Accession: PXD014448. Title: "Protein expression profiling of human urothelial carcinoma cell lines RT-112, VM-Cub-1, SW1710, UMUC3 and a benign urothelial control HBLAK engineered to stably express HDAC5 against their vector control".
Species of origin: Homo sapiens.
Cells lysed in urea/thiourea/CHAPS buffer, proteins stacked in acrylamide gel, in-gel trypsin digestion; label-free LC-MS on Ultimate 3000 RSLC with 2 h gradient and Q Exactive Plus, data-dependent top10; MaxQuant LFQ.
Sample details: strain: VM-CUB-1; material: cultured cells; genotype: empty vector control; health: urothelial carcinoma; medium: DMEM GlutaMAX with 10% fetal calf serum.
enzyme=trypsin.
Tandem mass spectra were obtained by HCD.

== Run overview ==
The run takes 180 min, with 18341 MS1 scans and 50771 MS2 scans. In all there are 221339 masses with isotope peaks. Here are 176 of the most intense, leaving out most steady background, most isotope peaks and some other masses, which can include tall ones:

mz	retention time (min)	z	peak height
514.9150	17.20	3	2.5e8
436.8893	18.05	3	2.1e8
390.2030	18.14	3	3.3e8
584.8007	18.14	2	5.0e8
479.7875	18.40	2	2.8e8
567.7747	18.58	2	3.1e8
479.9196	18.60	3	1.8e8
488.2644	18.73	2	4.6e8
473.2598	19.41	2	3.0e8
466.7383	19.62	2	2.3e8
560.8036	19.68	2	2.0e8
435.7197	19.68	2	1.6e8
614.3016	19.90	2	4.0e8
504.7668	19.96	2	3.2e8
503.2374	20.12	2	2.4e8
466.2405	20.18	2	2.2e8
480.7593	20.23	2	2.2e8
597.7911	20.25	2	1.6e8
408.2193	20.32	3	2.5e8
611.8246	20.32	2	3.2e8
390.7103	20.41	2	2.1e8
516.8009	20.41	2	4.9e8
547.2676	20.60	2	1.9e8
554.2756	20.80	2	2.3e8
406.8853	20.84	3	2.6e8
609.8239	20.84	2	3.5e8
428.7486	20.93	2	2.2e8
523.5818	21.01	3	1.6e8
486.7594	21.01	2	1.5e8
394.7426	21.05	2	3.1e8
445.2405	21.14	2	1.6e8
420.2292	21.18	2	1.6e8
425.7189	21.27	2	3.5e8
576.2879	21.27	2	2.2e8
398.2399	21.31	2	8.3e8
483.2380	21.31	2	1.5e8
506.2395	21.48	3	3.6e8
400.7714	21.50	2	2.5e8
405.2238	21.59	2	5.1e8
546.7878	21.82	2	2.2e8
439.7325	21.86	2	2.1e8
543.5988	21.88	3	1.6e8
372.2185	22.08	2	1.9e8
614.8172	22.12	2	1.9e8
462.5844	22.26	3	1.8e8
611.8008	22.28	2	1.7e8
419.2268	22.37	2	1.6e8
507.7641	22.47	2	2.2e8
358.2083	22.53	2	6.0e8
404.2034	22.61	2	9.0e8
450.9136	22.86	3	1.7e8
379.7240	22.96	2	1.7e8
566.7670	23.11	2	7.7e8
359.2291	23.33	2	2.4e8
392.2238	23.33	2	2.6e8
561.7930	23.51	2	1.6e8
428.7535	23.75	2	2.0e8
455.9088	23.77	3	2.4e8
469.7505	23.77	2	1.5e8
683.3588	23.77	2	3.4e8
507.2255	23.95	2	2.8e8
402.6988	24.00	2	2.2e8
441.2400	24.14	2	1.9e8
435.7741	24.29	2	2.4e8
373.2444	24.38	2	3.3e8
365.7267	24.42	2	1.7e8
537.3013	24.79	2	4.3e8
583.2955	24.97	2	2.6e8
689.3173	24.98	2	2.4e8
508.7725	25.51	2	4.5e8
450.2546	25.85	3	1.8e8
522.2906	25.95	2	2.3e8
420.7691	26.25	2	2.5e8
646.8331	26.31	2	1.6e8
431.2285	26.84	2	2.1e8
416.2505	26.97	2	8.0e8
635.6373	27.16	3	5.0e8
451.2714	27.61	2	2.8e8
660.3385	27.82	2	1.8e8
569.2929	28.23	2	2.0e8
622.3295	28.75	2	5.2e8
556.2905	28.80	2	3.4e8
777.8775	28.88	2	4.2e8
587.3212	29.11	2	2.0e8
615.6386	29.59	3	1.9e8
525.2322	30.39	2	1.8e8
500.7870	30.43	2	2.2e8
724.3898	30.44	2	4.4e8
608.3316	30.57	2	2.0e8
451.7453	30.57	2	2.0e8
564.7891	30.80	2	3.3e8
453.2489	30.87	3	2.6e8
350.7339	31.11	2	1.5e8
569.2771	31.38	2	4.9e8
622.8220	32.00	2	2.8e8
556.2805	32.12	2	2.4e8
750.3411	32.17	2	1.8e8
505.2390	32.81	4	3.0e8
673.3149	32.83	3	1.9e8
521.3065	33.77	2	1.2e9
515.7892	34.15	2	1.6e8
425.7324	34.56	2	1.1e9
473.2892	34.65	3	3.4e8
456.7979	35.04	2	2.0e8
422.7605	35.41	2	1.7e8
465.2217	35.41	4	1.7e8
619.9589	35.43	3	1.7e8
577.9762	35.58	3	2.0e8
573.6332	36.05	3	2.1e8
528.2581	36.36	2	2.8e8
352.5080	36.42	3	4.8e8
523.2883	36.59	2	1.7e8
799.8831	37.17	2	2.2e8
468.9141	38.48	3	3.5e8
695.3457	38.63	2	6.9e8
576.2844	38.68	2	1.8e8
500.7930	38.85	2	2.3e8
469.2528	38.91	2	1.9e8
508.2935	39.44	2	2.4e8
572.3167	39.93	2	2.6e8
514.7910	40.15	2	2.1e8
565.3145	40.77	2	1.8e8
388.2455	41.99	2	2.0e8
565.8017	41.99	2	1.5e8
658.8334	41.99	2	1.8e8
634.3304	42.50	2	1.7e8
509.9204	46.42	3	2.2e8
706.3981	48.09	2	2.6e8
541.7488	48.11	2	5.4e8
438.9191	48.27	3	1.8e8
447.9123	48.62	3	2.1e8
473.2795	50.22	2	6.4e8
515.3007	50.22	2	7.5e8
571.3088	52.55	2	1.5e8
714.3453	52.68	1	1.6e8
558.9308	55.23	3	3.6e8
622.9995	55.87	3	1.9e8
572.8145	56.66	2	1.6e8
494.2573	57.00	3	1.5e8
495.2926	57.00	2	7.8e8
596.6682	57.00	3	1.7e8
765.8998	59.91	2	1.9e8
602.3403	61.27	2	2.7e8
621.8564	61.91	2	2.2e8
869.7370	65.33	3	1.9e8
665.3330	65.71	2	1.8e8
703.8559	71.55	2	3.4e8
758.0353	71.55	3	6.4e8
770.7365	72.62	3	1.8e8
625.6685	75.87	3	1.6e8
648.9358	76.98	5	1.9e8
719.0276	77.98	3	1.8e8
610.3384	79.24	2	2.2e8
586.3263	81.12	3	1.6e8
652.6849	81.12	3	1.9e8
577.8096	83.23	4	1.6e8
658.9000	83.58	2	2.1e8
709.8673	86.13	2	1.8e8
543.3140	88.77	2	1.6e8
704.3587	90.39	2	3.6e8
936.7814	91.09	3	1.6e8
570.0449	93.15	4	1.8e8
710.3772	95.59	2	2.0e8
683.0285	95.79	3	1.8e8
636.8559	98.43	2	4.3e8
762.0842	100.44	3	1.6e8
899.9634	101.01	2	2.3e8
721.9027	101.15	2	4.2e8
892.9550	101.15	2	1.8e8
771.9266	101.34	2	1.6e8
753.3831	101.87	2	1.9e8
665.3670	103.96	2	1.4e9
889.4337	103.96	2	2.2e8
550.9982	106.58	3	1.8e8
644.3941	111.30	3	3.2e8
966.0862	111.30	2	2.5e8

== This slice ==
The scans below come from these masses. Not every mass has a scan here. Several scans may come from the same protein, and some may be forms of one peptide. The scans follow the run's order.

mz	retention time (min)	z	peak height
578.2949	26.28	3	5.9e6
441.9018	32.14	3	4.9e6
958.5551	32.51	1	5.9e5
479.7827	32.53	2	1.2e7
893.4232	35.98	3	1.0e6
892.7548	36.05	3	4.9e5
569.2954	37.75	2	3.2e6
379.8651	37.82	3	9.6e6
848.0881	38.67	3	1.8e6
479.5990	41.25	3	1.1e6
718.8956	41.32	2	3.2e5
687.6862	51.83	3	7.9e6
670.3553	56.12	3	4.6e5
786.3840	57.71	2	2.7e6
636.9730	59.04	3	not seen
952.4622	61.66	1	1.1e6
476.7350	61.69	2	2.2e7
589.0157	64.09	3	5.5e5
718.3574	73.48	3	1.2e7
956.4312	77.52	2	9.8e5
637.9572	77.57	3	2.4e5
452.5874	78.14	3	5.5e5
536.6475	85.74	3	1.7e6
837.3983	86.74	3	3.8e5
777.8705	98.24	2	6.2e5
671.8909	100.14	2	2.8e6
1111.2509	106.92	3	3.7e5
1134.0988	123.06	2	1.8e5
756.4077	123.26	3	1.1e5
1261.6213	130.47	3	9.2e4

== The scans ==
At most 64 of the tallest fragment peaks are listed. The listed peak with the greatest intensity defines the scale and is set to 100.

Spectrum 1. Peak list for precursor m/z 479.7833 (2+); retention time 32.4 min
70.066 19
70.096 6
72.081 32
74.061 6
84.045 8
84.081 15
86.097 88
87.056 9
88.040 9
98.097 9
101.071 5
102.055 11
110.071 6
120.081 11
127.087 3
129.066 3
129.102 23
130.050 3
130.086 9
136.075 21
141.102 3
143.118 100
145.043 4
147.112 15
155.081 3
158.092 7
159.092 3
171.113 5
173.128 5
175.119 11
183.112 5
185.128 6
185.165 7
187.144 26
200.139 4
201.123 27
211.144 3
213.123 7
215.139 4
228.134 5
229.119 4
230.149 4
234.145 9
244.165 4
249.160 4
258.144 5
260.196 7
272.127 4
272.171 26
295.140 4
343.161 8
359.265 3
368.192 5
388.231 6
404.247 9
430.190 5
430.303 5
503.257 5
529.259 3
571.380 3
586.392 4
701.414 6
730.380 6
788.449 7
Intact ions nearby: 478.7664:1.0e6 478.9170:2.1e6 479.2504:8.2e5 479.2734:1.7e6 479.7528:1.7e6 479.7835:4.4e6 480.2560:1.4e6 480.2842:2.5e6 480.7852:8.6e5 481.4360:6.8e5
Identified fragments: 86.097 immonium L/I, 129.102 y1-18, 70.066 immonium P, 147.112 y1, 84.081 immonium K-17, 102.055 immonium E, 130.086 y1-17, 88.040 immonium D, 84.045 immonium E-18, 260.196 y2, 701.414 y6, 74.061 immonium T, 258.144 b2, 586.392 y5, 230.149 a2
Ranking:
1. KEDKTPIK | 95%

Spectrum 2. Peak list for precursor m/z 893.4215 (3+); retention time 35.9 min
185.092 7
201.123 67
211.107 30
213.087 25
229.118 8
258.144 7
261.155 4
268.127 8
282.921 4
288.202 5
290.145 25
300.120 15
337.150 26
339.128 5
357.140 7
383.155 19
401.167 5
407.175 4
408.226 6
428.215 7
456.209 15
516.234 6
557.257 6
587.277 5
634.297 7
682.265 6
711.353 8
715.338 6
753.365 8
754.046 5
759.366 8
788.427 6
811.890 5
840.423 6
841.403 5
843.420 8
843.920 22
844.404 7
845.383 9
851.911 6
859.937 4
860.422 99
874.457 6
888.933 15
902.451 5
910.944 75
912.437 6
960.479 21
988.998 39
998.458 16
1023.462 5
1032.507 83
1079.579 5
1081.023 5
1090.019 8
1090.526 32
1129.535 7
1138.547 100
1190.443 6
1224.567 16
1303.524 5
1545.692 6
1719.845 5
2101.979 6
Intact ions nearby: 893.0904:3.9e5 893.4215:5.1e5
Identified fragments: 1138.547 y22^2, 860.422 y16^2, 1032.507 y20^2, 910.944 y17^2, 201.123 a2, 988.998 y19^2, 1090.526 y21^2 13C, 211.107 b2-18, 290.145 y2, 213.087 internal DP, 960.479 y18^2, 383.155 b4-18, 1224.567 y24^2, 998.458 y9, 456.209 internal PDSGV, 300.120 internal PDS, 268.127 b3-18, 711.353 y13^2, 229.118 b2, 1090.019 y21^2, 1129.535 b23^2, 258.144 a3, 185.092 internal DP-28, 357.140 internal PDSG, 851.911 y16-17^2, 557.257 internal PDSGVT, 682.265 b7-18, 715.338 y6, 516.234 y4, 811.890 y15^2, 1719.845 y16, 587.277 y5, 1081.023 b22^2, 401.167 b4
Ranking:
1. EVGDPDSGVTPNSGPLRPGEQAPEDR selected as M+2 | 99%

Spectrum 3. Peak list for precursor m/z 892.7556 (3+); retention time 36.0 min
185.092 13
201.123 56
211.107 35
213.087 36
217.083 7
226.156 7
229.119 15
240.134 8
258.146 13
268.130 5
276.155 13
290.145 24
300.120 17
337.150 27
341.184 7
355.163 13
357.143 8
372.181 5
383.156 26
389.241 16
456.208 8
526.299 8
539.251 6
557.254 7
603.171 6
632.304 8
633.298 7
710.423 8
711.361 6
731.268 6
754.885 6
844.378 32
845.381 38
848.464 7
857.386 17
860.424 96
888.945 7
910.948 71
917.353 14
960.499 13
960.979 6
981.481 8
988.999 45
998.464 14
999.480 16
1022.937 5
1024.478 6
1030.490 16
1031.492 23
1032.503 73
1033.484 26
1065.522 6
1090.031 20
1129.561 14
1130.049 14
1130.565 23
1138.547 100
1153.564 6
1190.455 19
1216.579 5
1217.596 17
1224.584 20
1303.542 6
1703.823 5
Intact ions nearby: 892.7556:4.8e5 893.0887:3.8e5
Identified fragments: 1138.547 y22^2, 860.424 y16^2, 1032.503 y20^2, 910.948 y17^2, 201.123 a2, 988.999 y19^2, 213.087 internal DP, 211.107 b2-18, 844.378 y7, 383.156 b4-18, 290.145 y2, 1090.031 y21^2, 1224.584 y24^2, 300.120 internal PDS, 229.119 b2, 1129.561 y22-18^2, 1130.049 y22-17^2, 998.464 y9, 960.499 y18^2, 258.146 a3, 185.092 internal DP-28, 357.143 internal PDSG, 981.481 b20^2, 456.208 internal PDSGV, 557.254 internal PDSGVT, 754.885 y14^2, 711.361 y13^2, 268.130 b3-18
Ranking:
1. EVGDPDSGVTPNSGPLRPGEQAPEDR | 99%

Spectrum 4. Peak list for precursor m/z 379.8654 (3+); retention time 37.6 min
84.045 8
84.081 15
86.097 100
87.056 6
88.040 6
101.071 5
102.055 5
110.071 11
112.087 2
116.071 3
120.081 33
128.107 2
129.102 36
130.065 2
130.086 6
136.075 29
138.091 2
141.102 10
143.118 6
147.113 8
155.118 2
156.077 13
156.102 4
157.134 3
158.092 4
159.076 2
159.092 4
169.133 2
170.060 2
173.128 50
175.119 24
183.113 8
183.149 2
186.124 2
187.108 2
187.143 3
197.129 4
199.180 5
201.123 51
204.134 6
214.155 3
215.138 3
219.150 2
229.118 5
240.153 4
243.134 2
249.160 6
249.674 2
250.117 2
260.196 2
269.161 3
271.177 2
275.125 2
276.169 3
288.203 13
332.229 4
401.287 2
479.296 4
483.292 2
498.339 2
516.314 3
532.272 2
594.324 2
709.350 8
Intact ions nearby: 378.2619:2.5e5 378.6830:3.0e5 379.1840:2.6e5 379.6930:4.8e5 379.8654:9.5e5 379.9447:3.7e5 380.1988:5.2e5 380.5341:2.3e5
Identified fragments: 86.097 immonium L/I, 201.123 a2, 129.102 y1-18, 120.081 immonium F, 84.081 immonium K-17, 709.350 y6, 147.113 y1, 88.040 a1, 204.134 y2, 130.086 y1-17, 229.118 b2, 332.229 y3, 479.296 y4, 240.153 y4^2, 276.169 internal FK, 594.324 y5, 186.124 y2-18, 187.108 y2-17
Ranking:
1. DLSLDDFKGK | 99%

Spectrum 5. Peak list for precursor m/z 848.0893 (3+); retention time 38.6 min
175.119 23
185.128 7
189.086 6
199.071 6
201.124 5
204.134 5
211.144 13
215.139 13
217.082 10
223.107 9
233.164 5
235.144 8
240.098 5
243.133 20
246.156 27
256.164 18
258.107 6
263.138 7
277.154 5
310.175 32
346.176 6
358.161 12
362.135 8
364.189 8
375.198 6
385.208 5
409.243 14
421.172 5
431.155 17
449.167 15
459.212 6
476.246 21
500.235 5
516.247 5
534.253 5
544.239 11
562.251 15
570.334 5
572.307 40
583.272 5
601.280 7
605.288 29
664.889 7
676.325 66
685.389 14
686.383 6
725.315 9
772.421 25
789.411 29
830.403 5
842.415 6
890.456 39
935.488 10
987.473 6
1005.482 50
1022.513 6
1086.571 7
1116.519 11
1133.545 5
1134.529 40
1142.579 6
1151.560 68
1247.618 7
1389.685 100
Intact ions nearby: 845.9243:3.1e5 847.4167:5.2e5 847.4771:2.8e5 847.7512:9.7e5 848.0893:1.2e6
Identified fragments: 175.119 y1, 500.235 b4
Ranking:
1. LQEESQAASEQLRKFAEIFC[+57.0215]R selected as M+2 | 30%
2. LQ[+0.9840]EESQAASEQLRKFAEIFC[+57.0215]R selected as M+1 | 20%

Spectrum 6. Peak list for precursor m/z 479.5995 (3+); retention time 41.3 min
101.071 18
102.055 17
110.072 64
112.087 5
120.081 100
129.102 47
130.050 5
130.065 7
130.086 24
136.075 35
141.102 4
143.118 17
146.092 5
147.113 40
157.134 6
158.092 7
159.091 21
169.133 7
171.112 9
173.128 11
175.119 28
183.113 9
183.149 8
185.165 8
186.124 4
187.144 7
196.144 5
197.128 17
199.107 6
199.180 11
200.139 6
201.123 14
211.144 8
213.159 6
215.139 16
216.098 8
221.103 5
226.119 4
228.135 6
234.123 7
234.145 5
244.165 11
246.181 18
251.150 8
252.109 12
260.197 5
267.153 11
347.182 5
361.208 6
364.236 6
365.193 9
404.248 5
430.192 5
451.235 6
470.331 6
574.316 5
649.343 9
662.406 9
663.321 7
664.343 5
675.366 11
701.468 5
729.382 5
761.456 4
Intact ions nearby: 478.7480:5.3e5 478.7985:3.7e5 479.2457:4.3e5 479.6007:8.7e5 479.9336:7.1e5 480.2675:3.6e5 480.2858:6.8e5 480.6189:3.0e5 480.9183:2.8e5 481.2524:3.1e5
Identified fragments: 110.072 immonium H, 129.102 y1-18, 147.113 y1, 130.086 y1-17, 246.181 y2, 252.109 b2, 675.366 y6, 649.343 b6, 365.193 b3, 361.208 y3, 430.192 internal TNVD, 347.182 b3-18, 574.316 y5
Ranking:
1. HNINIGITNVDVK | 99%

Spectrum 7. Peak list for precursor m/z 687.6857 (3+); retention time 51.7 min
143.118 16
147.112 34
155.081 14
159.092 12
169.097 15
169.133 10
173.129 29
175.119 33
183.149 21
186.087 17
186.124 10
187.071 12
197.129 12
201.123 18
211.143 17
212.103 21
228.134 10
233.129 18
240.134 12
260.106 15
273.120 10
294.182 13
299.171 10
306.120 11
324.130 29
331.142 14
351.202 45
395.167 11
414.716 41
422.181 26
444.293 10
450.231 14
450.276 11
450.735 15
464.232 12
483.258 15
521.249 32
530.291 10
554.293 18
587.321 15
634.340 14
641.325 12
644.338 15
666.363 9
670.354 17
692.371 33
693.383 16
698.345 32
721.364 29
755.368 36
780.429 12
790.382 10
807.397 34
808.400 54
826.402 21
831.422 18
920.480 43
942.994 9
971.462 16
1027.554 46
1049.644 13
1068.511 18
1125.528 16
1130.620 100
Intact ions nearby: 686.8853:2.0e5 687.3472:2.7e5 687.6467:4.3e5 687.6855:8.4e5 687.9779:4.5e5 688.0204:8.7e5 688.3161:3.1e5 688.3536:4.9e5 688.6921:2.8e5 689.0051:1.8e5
Identified fragments: no ion series assigned
Ranking: unassigned

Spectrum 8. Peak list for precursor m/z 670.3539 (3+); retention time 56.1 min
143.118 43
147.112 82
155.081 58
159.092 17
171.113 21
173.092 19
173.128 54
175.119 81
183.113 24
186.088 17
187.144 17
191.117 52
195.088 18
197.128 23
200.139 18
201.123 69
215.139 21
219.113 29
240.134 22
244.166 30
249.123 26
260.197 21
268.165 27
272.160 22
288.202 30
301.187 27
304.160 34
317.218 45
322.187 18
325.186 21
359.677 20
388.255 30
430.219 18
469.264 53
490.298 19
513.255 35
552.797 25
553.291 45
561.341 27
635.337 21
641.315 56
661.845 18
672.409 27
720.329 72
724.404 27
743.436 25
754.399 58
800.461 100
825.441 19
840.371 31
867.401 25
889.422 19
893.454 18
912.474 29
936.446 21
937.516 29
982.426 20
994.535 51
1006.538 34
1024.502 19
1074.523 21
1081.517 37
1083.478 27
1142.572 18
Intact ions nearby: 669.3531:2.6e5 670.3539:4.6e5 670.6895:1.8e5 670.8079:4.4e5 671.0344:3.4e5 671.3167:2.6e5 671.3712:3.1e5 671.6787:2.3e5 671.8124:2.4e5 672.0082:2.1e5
Identified fragments: 175.119 y1, 754.399 b6, 641.315 b5, 288.202 y2, 912.474 y8, 561.341 y5, 724.404 y6, 825.441 y7, 1024.502 y9-17, 490.298 y4, 1142.572 y10
Ranking:
1. C[+57.0215]RPNLLITESTYATTIR | 99%

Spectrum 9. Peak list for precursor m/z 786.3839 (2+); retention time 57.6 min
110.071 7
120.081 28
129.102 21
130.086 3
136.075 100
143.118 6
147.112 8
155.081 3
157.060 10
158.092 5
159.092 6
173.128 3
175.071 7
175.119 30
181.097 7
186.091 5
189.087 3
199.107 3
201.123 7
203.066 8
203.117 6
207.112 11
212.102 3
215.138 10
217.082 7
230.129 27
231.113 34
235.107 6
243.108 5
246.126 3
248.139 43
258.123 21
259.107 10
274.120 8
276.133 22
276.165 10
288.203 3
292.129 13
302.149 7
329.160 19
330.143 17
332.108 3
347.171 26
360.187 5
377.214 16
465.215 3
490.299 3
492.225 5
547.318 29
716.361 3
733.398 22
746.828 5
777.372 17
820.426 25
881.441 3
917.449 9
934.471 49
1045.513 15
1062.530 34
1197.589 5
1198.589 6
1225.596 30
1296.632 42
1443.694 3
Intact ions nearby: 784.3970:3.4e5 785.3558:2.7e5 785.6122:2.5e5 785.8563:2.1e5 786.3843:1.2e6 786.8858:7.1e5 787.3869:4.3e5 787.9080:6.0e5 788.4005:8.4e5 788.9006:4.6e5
Identified fragments: 136.075 immonium Y, 934.471 y8, 248.139 a2, 1296.632 y11, 1062.530 y9, 1225.596 y10, 175.119 y1, 547.318 y5, 120.081 immonium F, 347.171 b3, 820.426 y7, 276.133 b2, 733.398 y6, 258.123 b2-18, 329.160 b3-18, 330.143 b3-17, 777.372 parent-18^2, 377.214 y3, 1045.513 y9-17, 292.129 internal YQ, 207.112 internal AY-28, 215.138 internal LT, 259.107 b2-17, 276.165 y2, 917.449 y8-17, 274.120 internal SW, 235.107 internal AY, 159.092 immonium W, 492.225 b4-18, 158.092 y1-17, 243.108 internal QN, 360.187 y3-17, 490.299 y4, 1443.694 y12
Ranking:
1. QFAYQNSWGLTTR | 99%

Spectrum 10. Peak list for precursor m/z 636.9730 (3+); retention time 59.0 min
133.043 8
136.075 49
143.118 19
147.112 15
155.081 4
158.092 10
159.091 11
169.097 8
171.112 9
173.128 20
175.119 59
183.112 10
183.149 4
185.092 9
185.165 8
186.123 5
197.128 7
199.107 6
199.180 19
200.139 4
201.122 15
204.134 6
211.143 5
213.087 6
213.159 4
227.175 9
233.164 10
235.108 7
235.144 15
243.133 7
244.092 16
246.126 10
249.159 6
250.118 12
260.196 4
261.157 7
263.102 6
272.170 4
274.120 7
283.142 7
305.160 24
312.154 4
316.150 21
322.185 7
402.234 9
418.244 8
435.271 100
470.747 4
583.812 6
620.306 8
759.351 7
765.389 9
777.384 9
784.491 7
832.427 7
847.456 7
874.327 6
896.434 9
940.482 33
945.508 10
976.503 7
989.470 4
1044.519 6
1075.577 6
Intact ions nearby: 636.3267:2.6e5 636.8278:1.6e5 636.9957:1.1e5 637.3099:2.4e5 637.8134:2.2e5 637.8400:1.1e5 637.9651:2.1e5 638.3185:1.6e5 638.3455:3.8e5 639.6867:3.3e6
Identified fragments: 175.119 y1, 940.482 y8, 244.092 b3-18, 158.092 y1-17, 133.043 immonium C(cam), 470.747 y8^2
Ranking:
1. SSSSSFC[+57.0215]IIPSLETHTR | 55%

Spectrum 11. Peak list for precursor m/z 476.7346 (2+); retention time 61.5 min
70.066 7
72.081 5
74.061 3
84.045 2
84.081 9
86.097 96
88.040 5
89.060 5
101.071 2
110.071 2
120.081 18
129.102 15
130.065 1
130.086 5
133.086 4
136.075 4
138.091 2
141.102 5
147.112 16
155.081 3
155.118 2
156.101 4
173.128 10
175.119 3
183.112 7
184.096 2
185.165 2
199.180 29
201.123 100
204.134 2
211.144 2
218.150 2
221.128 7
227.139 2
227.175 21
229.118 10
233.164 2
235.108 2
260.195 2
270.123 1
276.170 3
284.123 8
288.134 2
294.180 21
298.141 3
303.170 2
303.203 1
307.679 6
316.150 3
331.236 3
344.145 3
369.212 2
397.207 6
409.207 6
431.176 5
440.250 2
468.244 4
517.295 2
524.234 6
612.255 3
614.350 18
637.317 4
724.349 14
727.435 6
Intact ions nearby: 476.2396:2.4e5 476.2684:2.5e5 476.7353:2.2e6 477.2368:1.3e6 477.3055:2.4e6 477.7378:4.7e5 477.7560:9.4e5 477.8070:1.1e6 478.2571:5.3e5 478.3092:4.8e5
Against scan 4, this peptide measures about 185.12 Da lighter. Shared peaks include that scan's b2 and y1. Shifted by that mass: scan 4's y4 to 294.180 (y2 here), y5 to 409.207 (y3 here), y6 to 524.234 (y4 here).
Identified fragments: 201.123 a2, 86.097 immonium L/I, 294.180 y2, 120.081 immonium F, 147.112 y1, 129.102 y1-18, 724.349 y6, 229.118 b2, 84.081 immonium K-17, 524.234 y4, 409.207 y3, 431.176 internal SLDD, 130.086 y1-17, 88.040 a1, 637.317 y5, 316.150 b3, 276.170 y2-18, 344.145 internal LDD, 298.141 b3-18
Ranking:
1. DLSLDDFK | 99%

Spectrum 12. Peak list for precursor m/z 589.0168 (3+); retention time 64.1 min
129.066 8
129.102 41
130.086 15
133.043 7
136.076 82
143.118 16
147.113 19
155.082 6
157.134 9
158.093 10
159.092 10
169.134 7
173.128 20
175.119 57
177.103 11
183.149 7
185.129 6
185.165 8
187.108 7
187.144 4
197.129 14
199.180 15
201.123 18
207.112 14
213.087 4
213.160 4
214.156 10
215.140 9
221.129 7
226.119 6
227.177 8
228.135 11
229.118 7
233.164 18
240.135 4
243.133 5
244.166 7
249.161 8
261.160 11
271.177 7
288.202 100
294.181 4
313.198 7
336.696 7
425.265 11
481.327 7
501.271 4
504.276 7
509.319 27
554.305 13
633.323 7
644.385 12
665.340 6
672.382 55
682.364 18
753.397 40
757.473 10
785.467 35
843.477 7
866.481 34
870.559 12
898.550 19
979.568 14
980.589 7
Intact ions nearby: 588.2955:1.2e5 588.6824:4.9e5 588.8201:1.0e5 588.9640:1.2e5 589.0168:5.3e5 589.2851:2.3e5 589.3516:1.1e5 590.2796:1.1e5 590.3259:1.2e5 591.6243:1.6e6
Identified fragments: 288.202 y2, 136.076 immonium Y, 175.119 y1, 672.382 b6, 753.397 y6, 785.467 b7, 866.481 y7, 509.319 b5, 898.550 b8, 682.364 y5, 199.180 internal LL-28, 197.129 internal VP, 979.568 y8, 554.305 y4, 870.559 a8, 644.385 a6, 425.265 y3, 757.473 a7, 158.093 y1-17, 157.134 internal LA-28, 227.177 internal LL, 313.198 b3, 336.696 b6^2, 481.327 a5, 169.134 internal VP-28, 271.177 y2-17, 185.129 internal LA, 665.340 y5-17
Ranking:
1. RGVPVYLLLAQEHLR selected as M+1 | 99%

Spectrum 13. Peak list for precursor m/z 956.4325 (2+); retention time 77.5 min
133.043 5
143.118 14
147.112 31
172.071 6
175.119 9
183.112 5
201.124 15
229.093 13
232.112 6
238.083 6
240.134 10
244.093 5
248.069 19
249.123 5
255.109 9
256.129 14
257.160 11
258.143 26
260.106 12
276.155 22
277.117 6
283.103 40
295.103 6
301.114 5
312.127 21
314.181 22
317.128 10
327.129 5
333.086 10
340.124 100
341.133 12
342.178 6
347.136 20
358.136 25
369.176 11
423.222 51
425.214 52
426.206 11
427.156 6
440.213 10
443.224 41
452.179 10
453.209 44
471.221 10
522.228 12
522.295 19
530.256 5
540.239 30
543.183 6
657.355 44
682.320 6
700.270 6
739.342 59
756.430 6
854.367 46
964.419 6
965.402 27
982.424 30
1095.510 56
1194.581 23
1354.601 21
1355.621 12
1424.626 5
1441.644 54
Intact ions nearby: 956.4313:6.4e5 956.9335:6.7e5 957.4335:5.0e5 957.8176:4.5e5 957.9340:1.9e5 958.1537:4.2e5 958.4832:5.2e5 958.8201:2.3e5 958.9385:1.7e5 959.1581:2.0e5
Identified fragments: 340.124 b5-18, 739.342 y6, 1095.510 y9, 1441.644 y12, 423.222 y3, 854.367 y7, 453.209 b6-18, 443.224 a6, 283.103 b4-18, 147.112 y1, 540.239 b7-18, 982.424 y8, 965.402 y8-17, 258.143 y2-18, 358.136 b5, 1194.581 y10, 276.155 y2, 1354.601 y11, 347.136 internal SC[+57.0215]V, 522.295 y4, 248.069 internal SC[+57.0215], 201.124 internal IS, 229.093 internal GGGG, 260.106 internal C[+57.0215]V, 317.128 internal GC[+57.0215]V, 333.086 internal DGC[+57.0215], 471.221 b6, 964.419 y8-18, 172.071 internal GGG, 232.112 internal C[+57.0215]V-28, 277.117 internal FE, 682.320 y5, 700.270 b8-18, 249.123 internal FE-28, 244.093 b3, 1424.626 y12-17, 301.114 b4, 133.043 immonium C(cam), 183.112 internal IS-18
Ranking:
1. EGGGGISC[+57.0215]VLQDGC[+57.0215]VFEK | 99%

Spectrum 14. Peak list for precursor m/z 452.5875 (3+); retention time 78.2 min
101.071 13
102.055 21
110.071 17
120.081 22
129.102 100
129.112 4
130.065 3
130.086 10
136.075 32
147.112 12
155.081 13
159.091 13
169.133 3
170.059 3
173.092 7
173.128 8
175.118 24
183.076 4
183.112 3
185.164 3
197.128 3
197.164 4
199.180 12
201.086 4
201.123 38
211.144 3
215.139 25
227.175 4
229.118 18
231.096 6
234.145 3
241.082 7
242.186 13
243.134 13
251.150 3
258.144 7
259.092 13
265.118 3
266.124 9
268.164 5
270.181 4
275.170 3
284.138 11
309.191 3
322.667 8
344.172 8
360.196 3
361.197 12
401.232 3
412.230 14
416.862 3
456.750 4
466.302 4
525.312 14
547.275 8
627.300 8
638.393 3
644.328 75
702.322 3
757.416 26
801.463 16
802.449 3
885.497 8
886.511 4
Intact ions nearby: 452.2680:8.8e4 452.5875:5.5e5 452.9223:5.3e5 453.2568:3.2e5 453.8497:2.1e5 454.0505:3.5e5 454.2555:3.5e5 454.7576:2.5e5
Identified fragments: 644.328 y4, 201.123 a2, 757.416 y5, 175.118 y1, 102.055 immonium E, 229.118 b2, 159.091 immonium W, 361.197 y2, 627.300 y4-17, 322.667 y4^2, 547.275 y3, 344.172 y2-17, 129.112 immonium R
Ranking:
1. VEELKLPWWR | 99%

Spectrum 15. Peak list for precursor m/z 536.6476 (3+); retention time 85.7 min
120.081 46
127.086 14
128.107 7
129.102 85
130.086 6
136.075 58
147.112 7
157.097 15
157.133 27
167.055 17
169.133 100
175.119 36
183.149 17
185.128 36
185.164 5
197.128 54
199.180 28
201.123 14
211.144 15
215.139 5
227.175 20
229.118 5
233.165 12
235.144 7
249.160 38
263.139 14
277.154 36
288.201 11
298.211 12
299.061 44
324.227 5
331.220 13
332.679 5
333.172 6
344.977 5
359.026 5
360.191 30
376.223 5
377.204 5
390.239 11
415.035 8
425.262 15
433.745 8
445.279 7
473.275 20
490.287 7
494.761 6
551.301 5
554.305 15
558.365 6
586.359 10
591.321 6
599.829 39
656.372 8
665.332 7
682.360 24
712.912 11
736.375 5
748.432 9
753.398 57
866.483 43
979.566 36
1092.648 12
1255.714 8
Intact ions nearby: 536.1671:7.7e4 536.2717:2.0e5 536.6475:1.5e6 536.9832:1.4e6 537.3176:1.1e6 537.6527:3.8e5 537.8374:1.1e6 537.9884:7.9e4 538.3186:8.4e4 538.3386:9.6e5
Identified fragments: 129.102 a2, 136.075 immonium Y, 753.398 y6, 866.483 y7, 175.119 y1, 979.566 y8, 360.191 internal PVY, 682.360 y5, 473.275 internal PVYL, 554.305 y4, 425.262 y3, 157.097 b2, 1092.648 y9, 298.211 internal LLA, 390.239 internal YLL, 288.201 y2, 586.359 internal PVYLL, 1255.714 y10, 433.745 y7^2, 490.287 y8^2, 665.332 y5-17, 333.172 y5-17^2, 332.679 y5-18^2, 376.223 internal VYL, 377.204 y6^2, 736.375 y6-17
Ranking:
1. GVPVYLLLAQEHLR | 99%

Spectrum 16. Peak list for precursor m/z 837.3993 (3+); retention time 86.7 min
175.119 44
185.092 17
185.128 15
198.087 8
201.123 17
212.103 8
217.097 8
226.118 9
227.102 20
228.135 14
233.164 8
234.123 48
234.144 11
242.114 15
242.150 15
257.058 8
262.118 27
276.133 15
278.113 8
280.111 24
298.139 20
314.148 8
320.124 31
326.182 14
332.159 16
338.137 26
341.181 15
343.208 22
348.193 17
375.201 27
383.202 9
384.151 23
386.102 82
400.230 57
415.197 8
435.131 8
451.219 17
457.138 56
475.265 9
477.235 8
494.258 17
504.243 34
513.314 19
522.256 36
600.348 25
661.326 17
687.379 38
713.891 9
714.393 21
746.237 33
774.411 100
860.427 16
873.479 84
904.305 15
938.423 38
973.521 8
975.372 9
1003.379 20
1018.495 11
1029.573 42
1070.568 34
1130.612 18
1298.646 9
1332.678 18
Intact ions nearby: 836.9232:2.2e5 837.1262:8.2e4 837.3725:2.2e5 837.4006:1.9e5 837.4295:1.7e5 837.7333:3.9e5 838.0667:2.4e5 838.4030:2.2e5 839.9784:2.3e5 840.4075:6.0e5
Identified fragments: 774.411 y8, 873.479 y9, 400.230 y4, 175.119 y1, 1029.573 y11, 687.379 y7, 938.423 y20^2, 522.256 b5, 504.243 b5-18, 320.124 b3-18, 338.137 b3, 600.348 y6, 384.151 internal PGGGD, 343.208 y3, 513.314 y5, 1332.678 y14, 1130.612 y12, 348.193 internal YLA, 451.219 b4, 494.258 a5, 201.123 internal SL, 185.128 internal LA, 326.182 y3-17, 1018.495 b11, 226.118 internal GPA, 383.202 y4-17, 212.103 internal PGG
Ranking:
1. SSYLALPGGGDC[+57.0215]SDTGVVSSSLGPAR | 99%
Another precursor seems to contribute: NFINNPLAQADWAAK/2 at m/z 836.92, with 262.118 b2, 375.201 b3, 475.265 y4, 661.326 y6, 860.427 y8, 1070.568 y10, 1298.646 y12

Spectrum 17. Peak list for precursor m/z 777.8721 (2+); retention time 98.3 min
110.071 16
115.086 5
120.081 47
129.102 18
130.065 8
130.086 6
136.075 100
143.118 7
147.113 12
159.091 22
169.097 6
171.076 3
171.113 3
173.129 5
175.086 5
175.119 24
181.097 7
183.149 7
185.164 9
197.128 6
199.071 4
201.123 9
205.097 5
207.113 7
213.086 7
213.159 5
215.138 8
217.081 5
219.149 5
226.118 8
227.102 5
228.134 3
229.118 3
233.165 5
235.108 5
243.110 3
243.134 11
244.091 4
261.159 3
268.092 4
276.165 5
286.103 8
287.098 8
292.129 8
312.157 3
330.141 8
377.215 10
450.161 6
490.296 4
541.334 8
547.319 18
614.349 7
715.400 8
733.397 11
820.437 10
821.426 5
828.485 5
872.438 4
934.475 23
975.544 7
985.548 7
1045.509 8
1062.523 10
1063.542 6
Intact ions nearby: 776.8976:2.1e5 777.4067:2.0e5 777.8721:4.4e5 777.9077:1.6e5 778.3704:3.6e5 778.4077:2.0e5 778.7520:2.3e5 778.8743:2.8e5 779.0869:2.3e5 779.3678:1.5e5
Against scan 9, the neutral mass is about 17.02 Da lighter. Shared peaks include scan 9's y2, y3, y4, y5, y6, y7, y8 and y9. Shifted by that mass: scan 9's b3 to 330.141.
Identified fragments: 136.075 immonium Y, 120.081 immonium F, 175.119 y1, 934.475 y8, 159.091 immonium W, 547.319 y5, 733.397 y6, 377.215 y3, 1062.523 y9, 820.437 y7, 215.138 internal LT, 292.129 internal YQ, 715.400 y6-18, 1045.509 y9-17, 330.141 b3, 207.113 internal AY-28, 143.118 internal GL-28, 197.128 internal LT-18, 276.165 y2, 235.108 internal AY, 490.296 y4, 243.110 internal QN, 171.113 internal GL
Ranking:
1. [-17.0265]-QFAYQNSWGLTTR | 99%

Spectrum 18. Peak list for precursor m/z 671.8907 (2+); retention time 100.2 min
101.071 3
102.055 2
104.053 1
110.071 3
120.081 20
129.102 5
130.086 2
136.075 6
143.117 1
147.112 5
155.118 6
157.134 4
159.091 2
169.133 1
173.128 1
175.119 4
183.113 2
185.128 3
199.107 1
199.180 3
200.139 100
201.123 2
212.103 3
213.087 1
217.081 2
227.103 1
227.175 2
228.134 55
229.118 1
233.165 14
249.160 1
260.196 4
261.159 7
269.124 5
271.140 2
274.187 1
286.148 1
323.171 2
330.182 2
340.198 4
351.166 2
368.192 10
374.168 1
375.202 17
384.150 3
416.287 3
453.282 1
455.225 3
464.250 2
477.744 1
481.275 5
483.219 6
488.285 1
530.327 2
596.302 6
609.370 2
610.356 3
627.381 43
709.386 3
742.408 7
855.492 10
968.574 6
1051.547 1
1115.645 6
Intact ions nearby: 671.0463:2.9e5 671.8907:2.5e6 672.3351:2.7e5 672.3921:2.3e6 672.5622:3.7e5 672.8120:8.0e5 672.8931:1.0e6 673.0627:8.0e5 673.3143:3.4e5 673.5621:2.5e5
Identified fragments: 200.139 a2, 228.134 b2, 627.381 y6, 120.081 immonium F, 375.202 b3, 233.165 internal LF-28, 855.492 y8, 368.192 internal PNGV, 742.408 y7, 261.159 internal LF, 1115.645 y10, 968.574 y9, 129.102 y1-18, 269.124 internal PNG, 147.112 y1, 481.275 internal PNGVI, 260.196 y2, 212.103 internal PN, 416.287 y4, 199.180 internal II-28, 610.356 y6-17, 384.150 internal DPNG, 201.123 internal ID-28, 530.327 y5, 271.140 internal NGV, 130.086 y1-17, 227.175 internal II, 488.285 b4, 213.087 internal DP, 229.118 internal ID
Ranking:
1. [+57.0215]-GLFIIDPNGVIK | 75%

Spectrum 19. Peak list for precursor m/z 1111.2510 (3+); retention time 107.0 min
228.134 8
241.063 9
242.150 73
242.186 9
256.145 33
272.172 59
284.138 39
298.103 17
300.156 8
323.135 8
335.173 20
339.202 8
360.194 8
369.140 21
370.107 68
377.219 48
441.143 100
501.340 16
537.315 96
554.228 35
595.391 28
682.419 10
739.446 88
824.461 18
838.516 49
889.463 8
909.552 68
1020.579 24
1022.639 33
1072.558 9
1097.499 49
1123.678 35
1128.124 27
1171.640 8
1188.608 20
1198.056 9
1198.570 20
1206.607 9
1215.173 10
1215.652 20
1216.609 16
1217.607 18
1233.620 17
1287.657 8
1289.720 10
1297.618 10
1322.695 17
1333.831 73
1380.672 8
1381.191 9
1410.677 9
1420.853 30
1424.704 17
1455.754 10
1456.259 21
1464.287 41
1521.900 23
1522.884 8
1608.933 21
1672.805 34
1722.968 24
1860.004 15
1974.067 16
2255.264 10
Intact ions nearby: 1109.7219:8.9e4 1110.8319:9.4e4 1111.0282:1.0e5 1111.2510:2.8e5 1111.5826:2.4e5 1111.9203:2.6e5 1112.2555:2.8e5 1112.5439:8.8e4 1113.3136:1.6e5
Identified fragments: 739.446 y7, 1333.831 y13, 242.150 b3, 909.552 y9, 272.172 y2, 838.516 y8, 1464.287 y28^2, 284.138 internal PW, 1123.678 y11, 256.145 internal PW-28, 1022.639 y10, 1420.853 y14, 595.391 y5, 1128.124 y22^2, 1722.968 y17, 1521.900 y15, 1456.259 y28-17^2 13C, 1608.933 y16, 1322.695 y26^2, 1974.067 y19, 1860.004 y18, 682.419 y6, 2255.264 y22, 1215.173 y24^2, 1455.754 y28-17^2, 1171.640 y23^2, 228.134 internal LN
Ranking:
1. LGAYPWSQSSPALNHNSTSPLTLAVGSPLLPR | 99%

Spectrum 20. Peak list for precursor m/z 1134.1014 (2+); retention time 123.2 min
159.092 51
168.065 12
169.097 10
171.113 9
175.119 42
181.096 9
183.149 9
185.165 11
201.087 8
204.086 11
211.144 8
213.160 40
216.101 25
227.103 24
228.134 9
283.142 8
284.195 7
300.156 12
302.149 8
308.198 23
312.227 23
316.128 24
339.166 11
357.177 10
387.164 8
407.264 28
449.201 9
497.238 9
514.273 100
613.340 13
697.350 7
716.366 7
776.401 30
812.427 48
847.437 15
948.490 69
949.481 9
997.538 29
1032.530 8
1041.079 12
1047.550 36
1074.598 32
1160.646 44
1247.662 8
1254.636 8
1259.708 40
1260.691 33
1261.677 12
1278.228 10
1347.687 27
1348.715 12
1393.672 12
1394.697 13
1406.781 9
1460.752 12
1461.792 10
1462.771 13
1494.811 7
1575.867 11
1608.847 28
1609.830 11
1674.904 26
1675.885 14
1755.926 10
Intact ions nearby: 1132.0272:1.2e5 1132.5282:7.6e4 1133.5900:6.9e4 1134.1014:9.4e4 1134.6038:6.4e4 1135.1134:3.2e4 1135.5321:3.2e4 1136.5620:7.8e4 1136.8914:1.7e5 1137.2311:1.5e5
Identified fragments: 514.273 y5, 948.490 y9, 1160.646 y11, 175.119 y1, 1259.708 y12, 213.160 b2, 1047.550 y10, 776.401 y7, 1608.847 y15, 312.227 b3, 847.437 y8, 613.340 y6, 300.156 internal VAE, 185.165 a2, 1755.926 y16, 1406.781 y13, 171.113 internal VA, 449.201 internal DSFV, 201.087 internal AE, 283.142 internal PNA, 284.195 internal IVA
Ranking:
1. VIVAEFDSFVLVTAYVPNAGR | 90%

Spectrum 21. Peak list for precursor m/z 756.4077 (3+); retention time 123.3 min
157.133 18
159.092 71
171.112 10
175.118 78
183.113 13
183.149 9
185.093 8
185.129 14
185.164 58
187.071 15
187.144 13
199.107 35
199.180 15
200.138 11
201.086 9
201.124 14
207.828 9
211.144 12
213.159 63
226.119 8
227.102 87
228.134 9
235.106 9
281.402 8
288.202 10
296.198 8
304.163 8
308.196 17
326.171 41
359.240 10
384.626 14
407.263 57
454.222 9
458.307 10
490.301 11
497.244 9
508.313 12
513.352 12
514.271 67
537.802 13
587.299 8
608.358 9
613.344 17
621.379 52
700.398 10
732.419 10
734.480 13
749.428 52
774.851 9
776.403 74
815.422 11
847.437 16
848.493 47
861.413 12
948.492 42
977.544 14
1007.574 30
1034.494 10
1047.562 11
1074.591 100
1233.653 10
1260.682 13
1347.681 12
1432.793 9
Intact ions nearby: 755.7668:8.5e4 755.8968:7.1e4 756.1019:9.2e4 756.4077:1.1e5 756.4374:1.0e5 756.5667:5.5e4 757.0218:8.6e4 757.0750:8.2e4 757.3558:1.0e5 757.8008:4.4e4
The same neutral mass as scan 20, in a different charge state and at about the same time. Recurring here: that scan's b2, y1, y5, y6, y7, y8, y9 and y10.
Identified fragments: 175.118 y1, 776.403 y7, 514.271 y5, 213.159 b2, 185.164 a2, 948.492 y9, 613.344 y6, 847.437 y8, 1047.562 y10, 497.244 y5-17
Ranking:
1. VIVAEFDSFVLVTAYVPNAGR | 90%
Another precursor seems to contribute: LAPPLVTLLSGEPEVQYVALR/3 at m/z 755.77, with 185.129 b2, 288.202 y2, 359.240 y3, 458.307 y4, 749.428 y6, 848.493 y7, 977.544 y8, 1074.591 y9, 1347.681 y12

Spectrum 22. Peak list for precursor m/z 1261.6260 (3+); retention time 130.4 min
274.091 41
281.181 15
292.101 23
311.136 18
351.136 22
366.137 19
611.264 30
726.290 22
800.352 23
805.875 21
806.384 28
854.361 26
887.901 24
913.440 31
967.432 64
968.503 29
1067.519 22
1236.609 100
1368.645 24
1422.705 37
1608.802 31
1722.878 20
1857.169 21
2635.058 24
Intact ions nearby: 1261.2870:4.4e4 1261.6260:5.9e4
Identified fragments: 1236.609 y11, 967.432 y8, 1422.705 y13, 1608.802 y14, 913.440 b8, 611.264 y5, 806.384 b15^2 13C, 854.361 y7, 800.352 b7, 726.290 y6, 805.875 b15^2
Ranking:
1. SPDSLHYISPNGVNEYLTALWSVGLVIQDYDADK selected as M+3 | 45%
2. SPDSLHYISPN[+0.9840]GVNEYLTALWSVGLVIQDYDADK selected as M+2 | 40%

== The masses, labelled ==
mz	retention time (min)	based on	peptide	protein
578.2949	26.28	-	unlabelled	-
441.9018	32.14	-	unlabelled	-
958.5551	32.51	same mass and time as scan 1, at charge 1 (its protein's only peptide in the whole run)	KEDKTPIK	MAP1B (rests on one peptide)
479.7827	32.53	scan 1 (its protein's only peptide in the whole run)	KEDKTPIK	MAP1B (rests on one peptide)
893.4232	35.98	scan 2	EVGDPDSGVTPNSGPLRPGEQAPEDR selected as M+2	FAM83C
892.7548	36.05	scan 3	EVGDPDSGVTPNSGPLRPGEQAPEDR	FAM83C
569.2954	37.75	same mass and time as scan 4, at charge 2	DLSLDDFKGK	PRDX3
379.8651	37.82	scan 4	DLSLDDFKGK	PRDX3
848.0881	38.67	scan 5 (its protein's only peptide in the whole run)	LQEESQAASEQLRKFAEIFC[+57.0215]R selected as M+2 (only a guess)	SIPA1L3, if the peptide is right (rests on one peptide)
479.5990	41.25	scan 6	HNINIGITNVDVK	FLVCR1
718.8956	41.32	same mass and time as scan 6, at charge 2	HNINIGITNVDVK	FLVCR1
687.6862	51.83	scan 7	unlabelled	-
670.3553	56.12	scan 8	C[+57.0215]RPNLLITESTYATTIR	INTS11
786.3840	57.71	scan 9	QFAYQNSWGLTTR	EPRS1
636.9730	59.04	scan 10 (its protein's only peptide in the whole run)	SSSSSFC[+57.0215]IIPSLETHTR (uncertain)	MBTPS2, if the peptide is right (rests on one peptide)
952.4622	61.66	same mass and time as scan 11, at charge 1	DLSLDDFK	PRDX3
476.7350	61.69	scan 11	DLSLDDFK	PRDX3
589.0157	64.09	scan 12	RGVPVYLLLAQEHLR selected as M+1	FAM83C
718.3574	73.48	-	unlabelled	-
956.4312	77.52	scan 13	EGGGGISC[+57.0215]VLQDGC[+57.0215]VFEK	CPOX
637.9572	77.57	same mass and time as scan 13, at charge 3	EGGGGISC[+57.0215]VLQDGC[+57.0215]VFEK	CPOX
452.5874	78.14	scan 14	VEELKLPWWR	FAM83C
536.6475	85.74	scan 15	GVPVYLLLAQEHLR	FAM83C
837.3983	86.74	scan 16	SSYLALPGGGDC[+57.0215]SDTGVVSSSLGPAR	FAM83C
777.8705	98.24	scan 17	[-17.0265]-QFAYQNSWGLTTR	EPRS1
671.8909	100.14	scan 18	[+57.0215]-GLFIIDPNGVIK (uncertain)	PRDX3, if the peptide is right
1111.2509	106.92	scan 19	LGAYPWSQSSPALNHNSTSPLTLAVGSPLLPR	FAM83C
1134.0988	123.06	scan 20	VIVAEFDSFVLVTAYVPNAGR	APEX1
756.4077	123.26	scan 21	VIVAEFDSFVLVTAYVPNAGR	APEX1
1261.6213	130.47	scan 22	SPDSLHYISPNGVNEYLTALWSVGLVIQDYDADK selected as M+3 (uncertain)	CPNE3

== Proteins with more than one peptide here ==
- Scans 2, 3, 12, 14, 15, 16 and 19: 6 peptides of Protein FAM83C (FAM83C, Q9BQN1). These scans cover residues 23-32, 196-210, 360-385, 417-448 and 519-544 of its 747 residues.
- Scans 4 and 11: 2 peptides of Thioredoxin-dependent peroxide reductase, mitochondrial (PRDX3, P30048). These scans cover residues 84-93 of its 256 residues. Scan 18 may belong here too.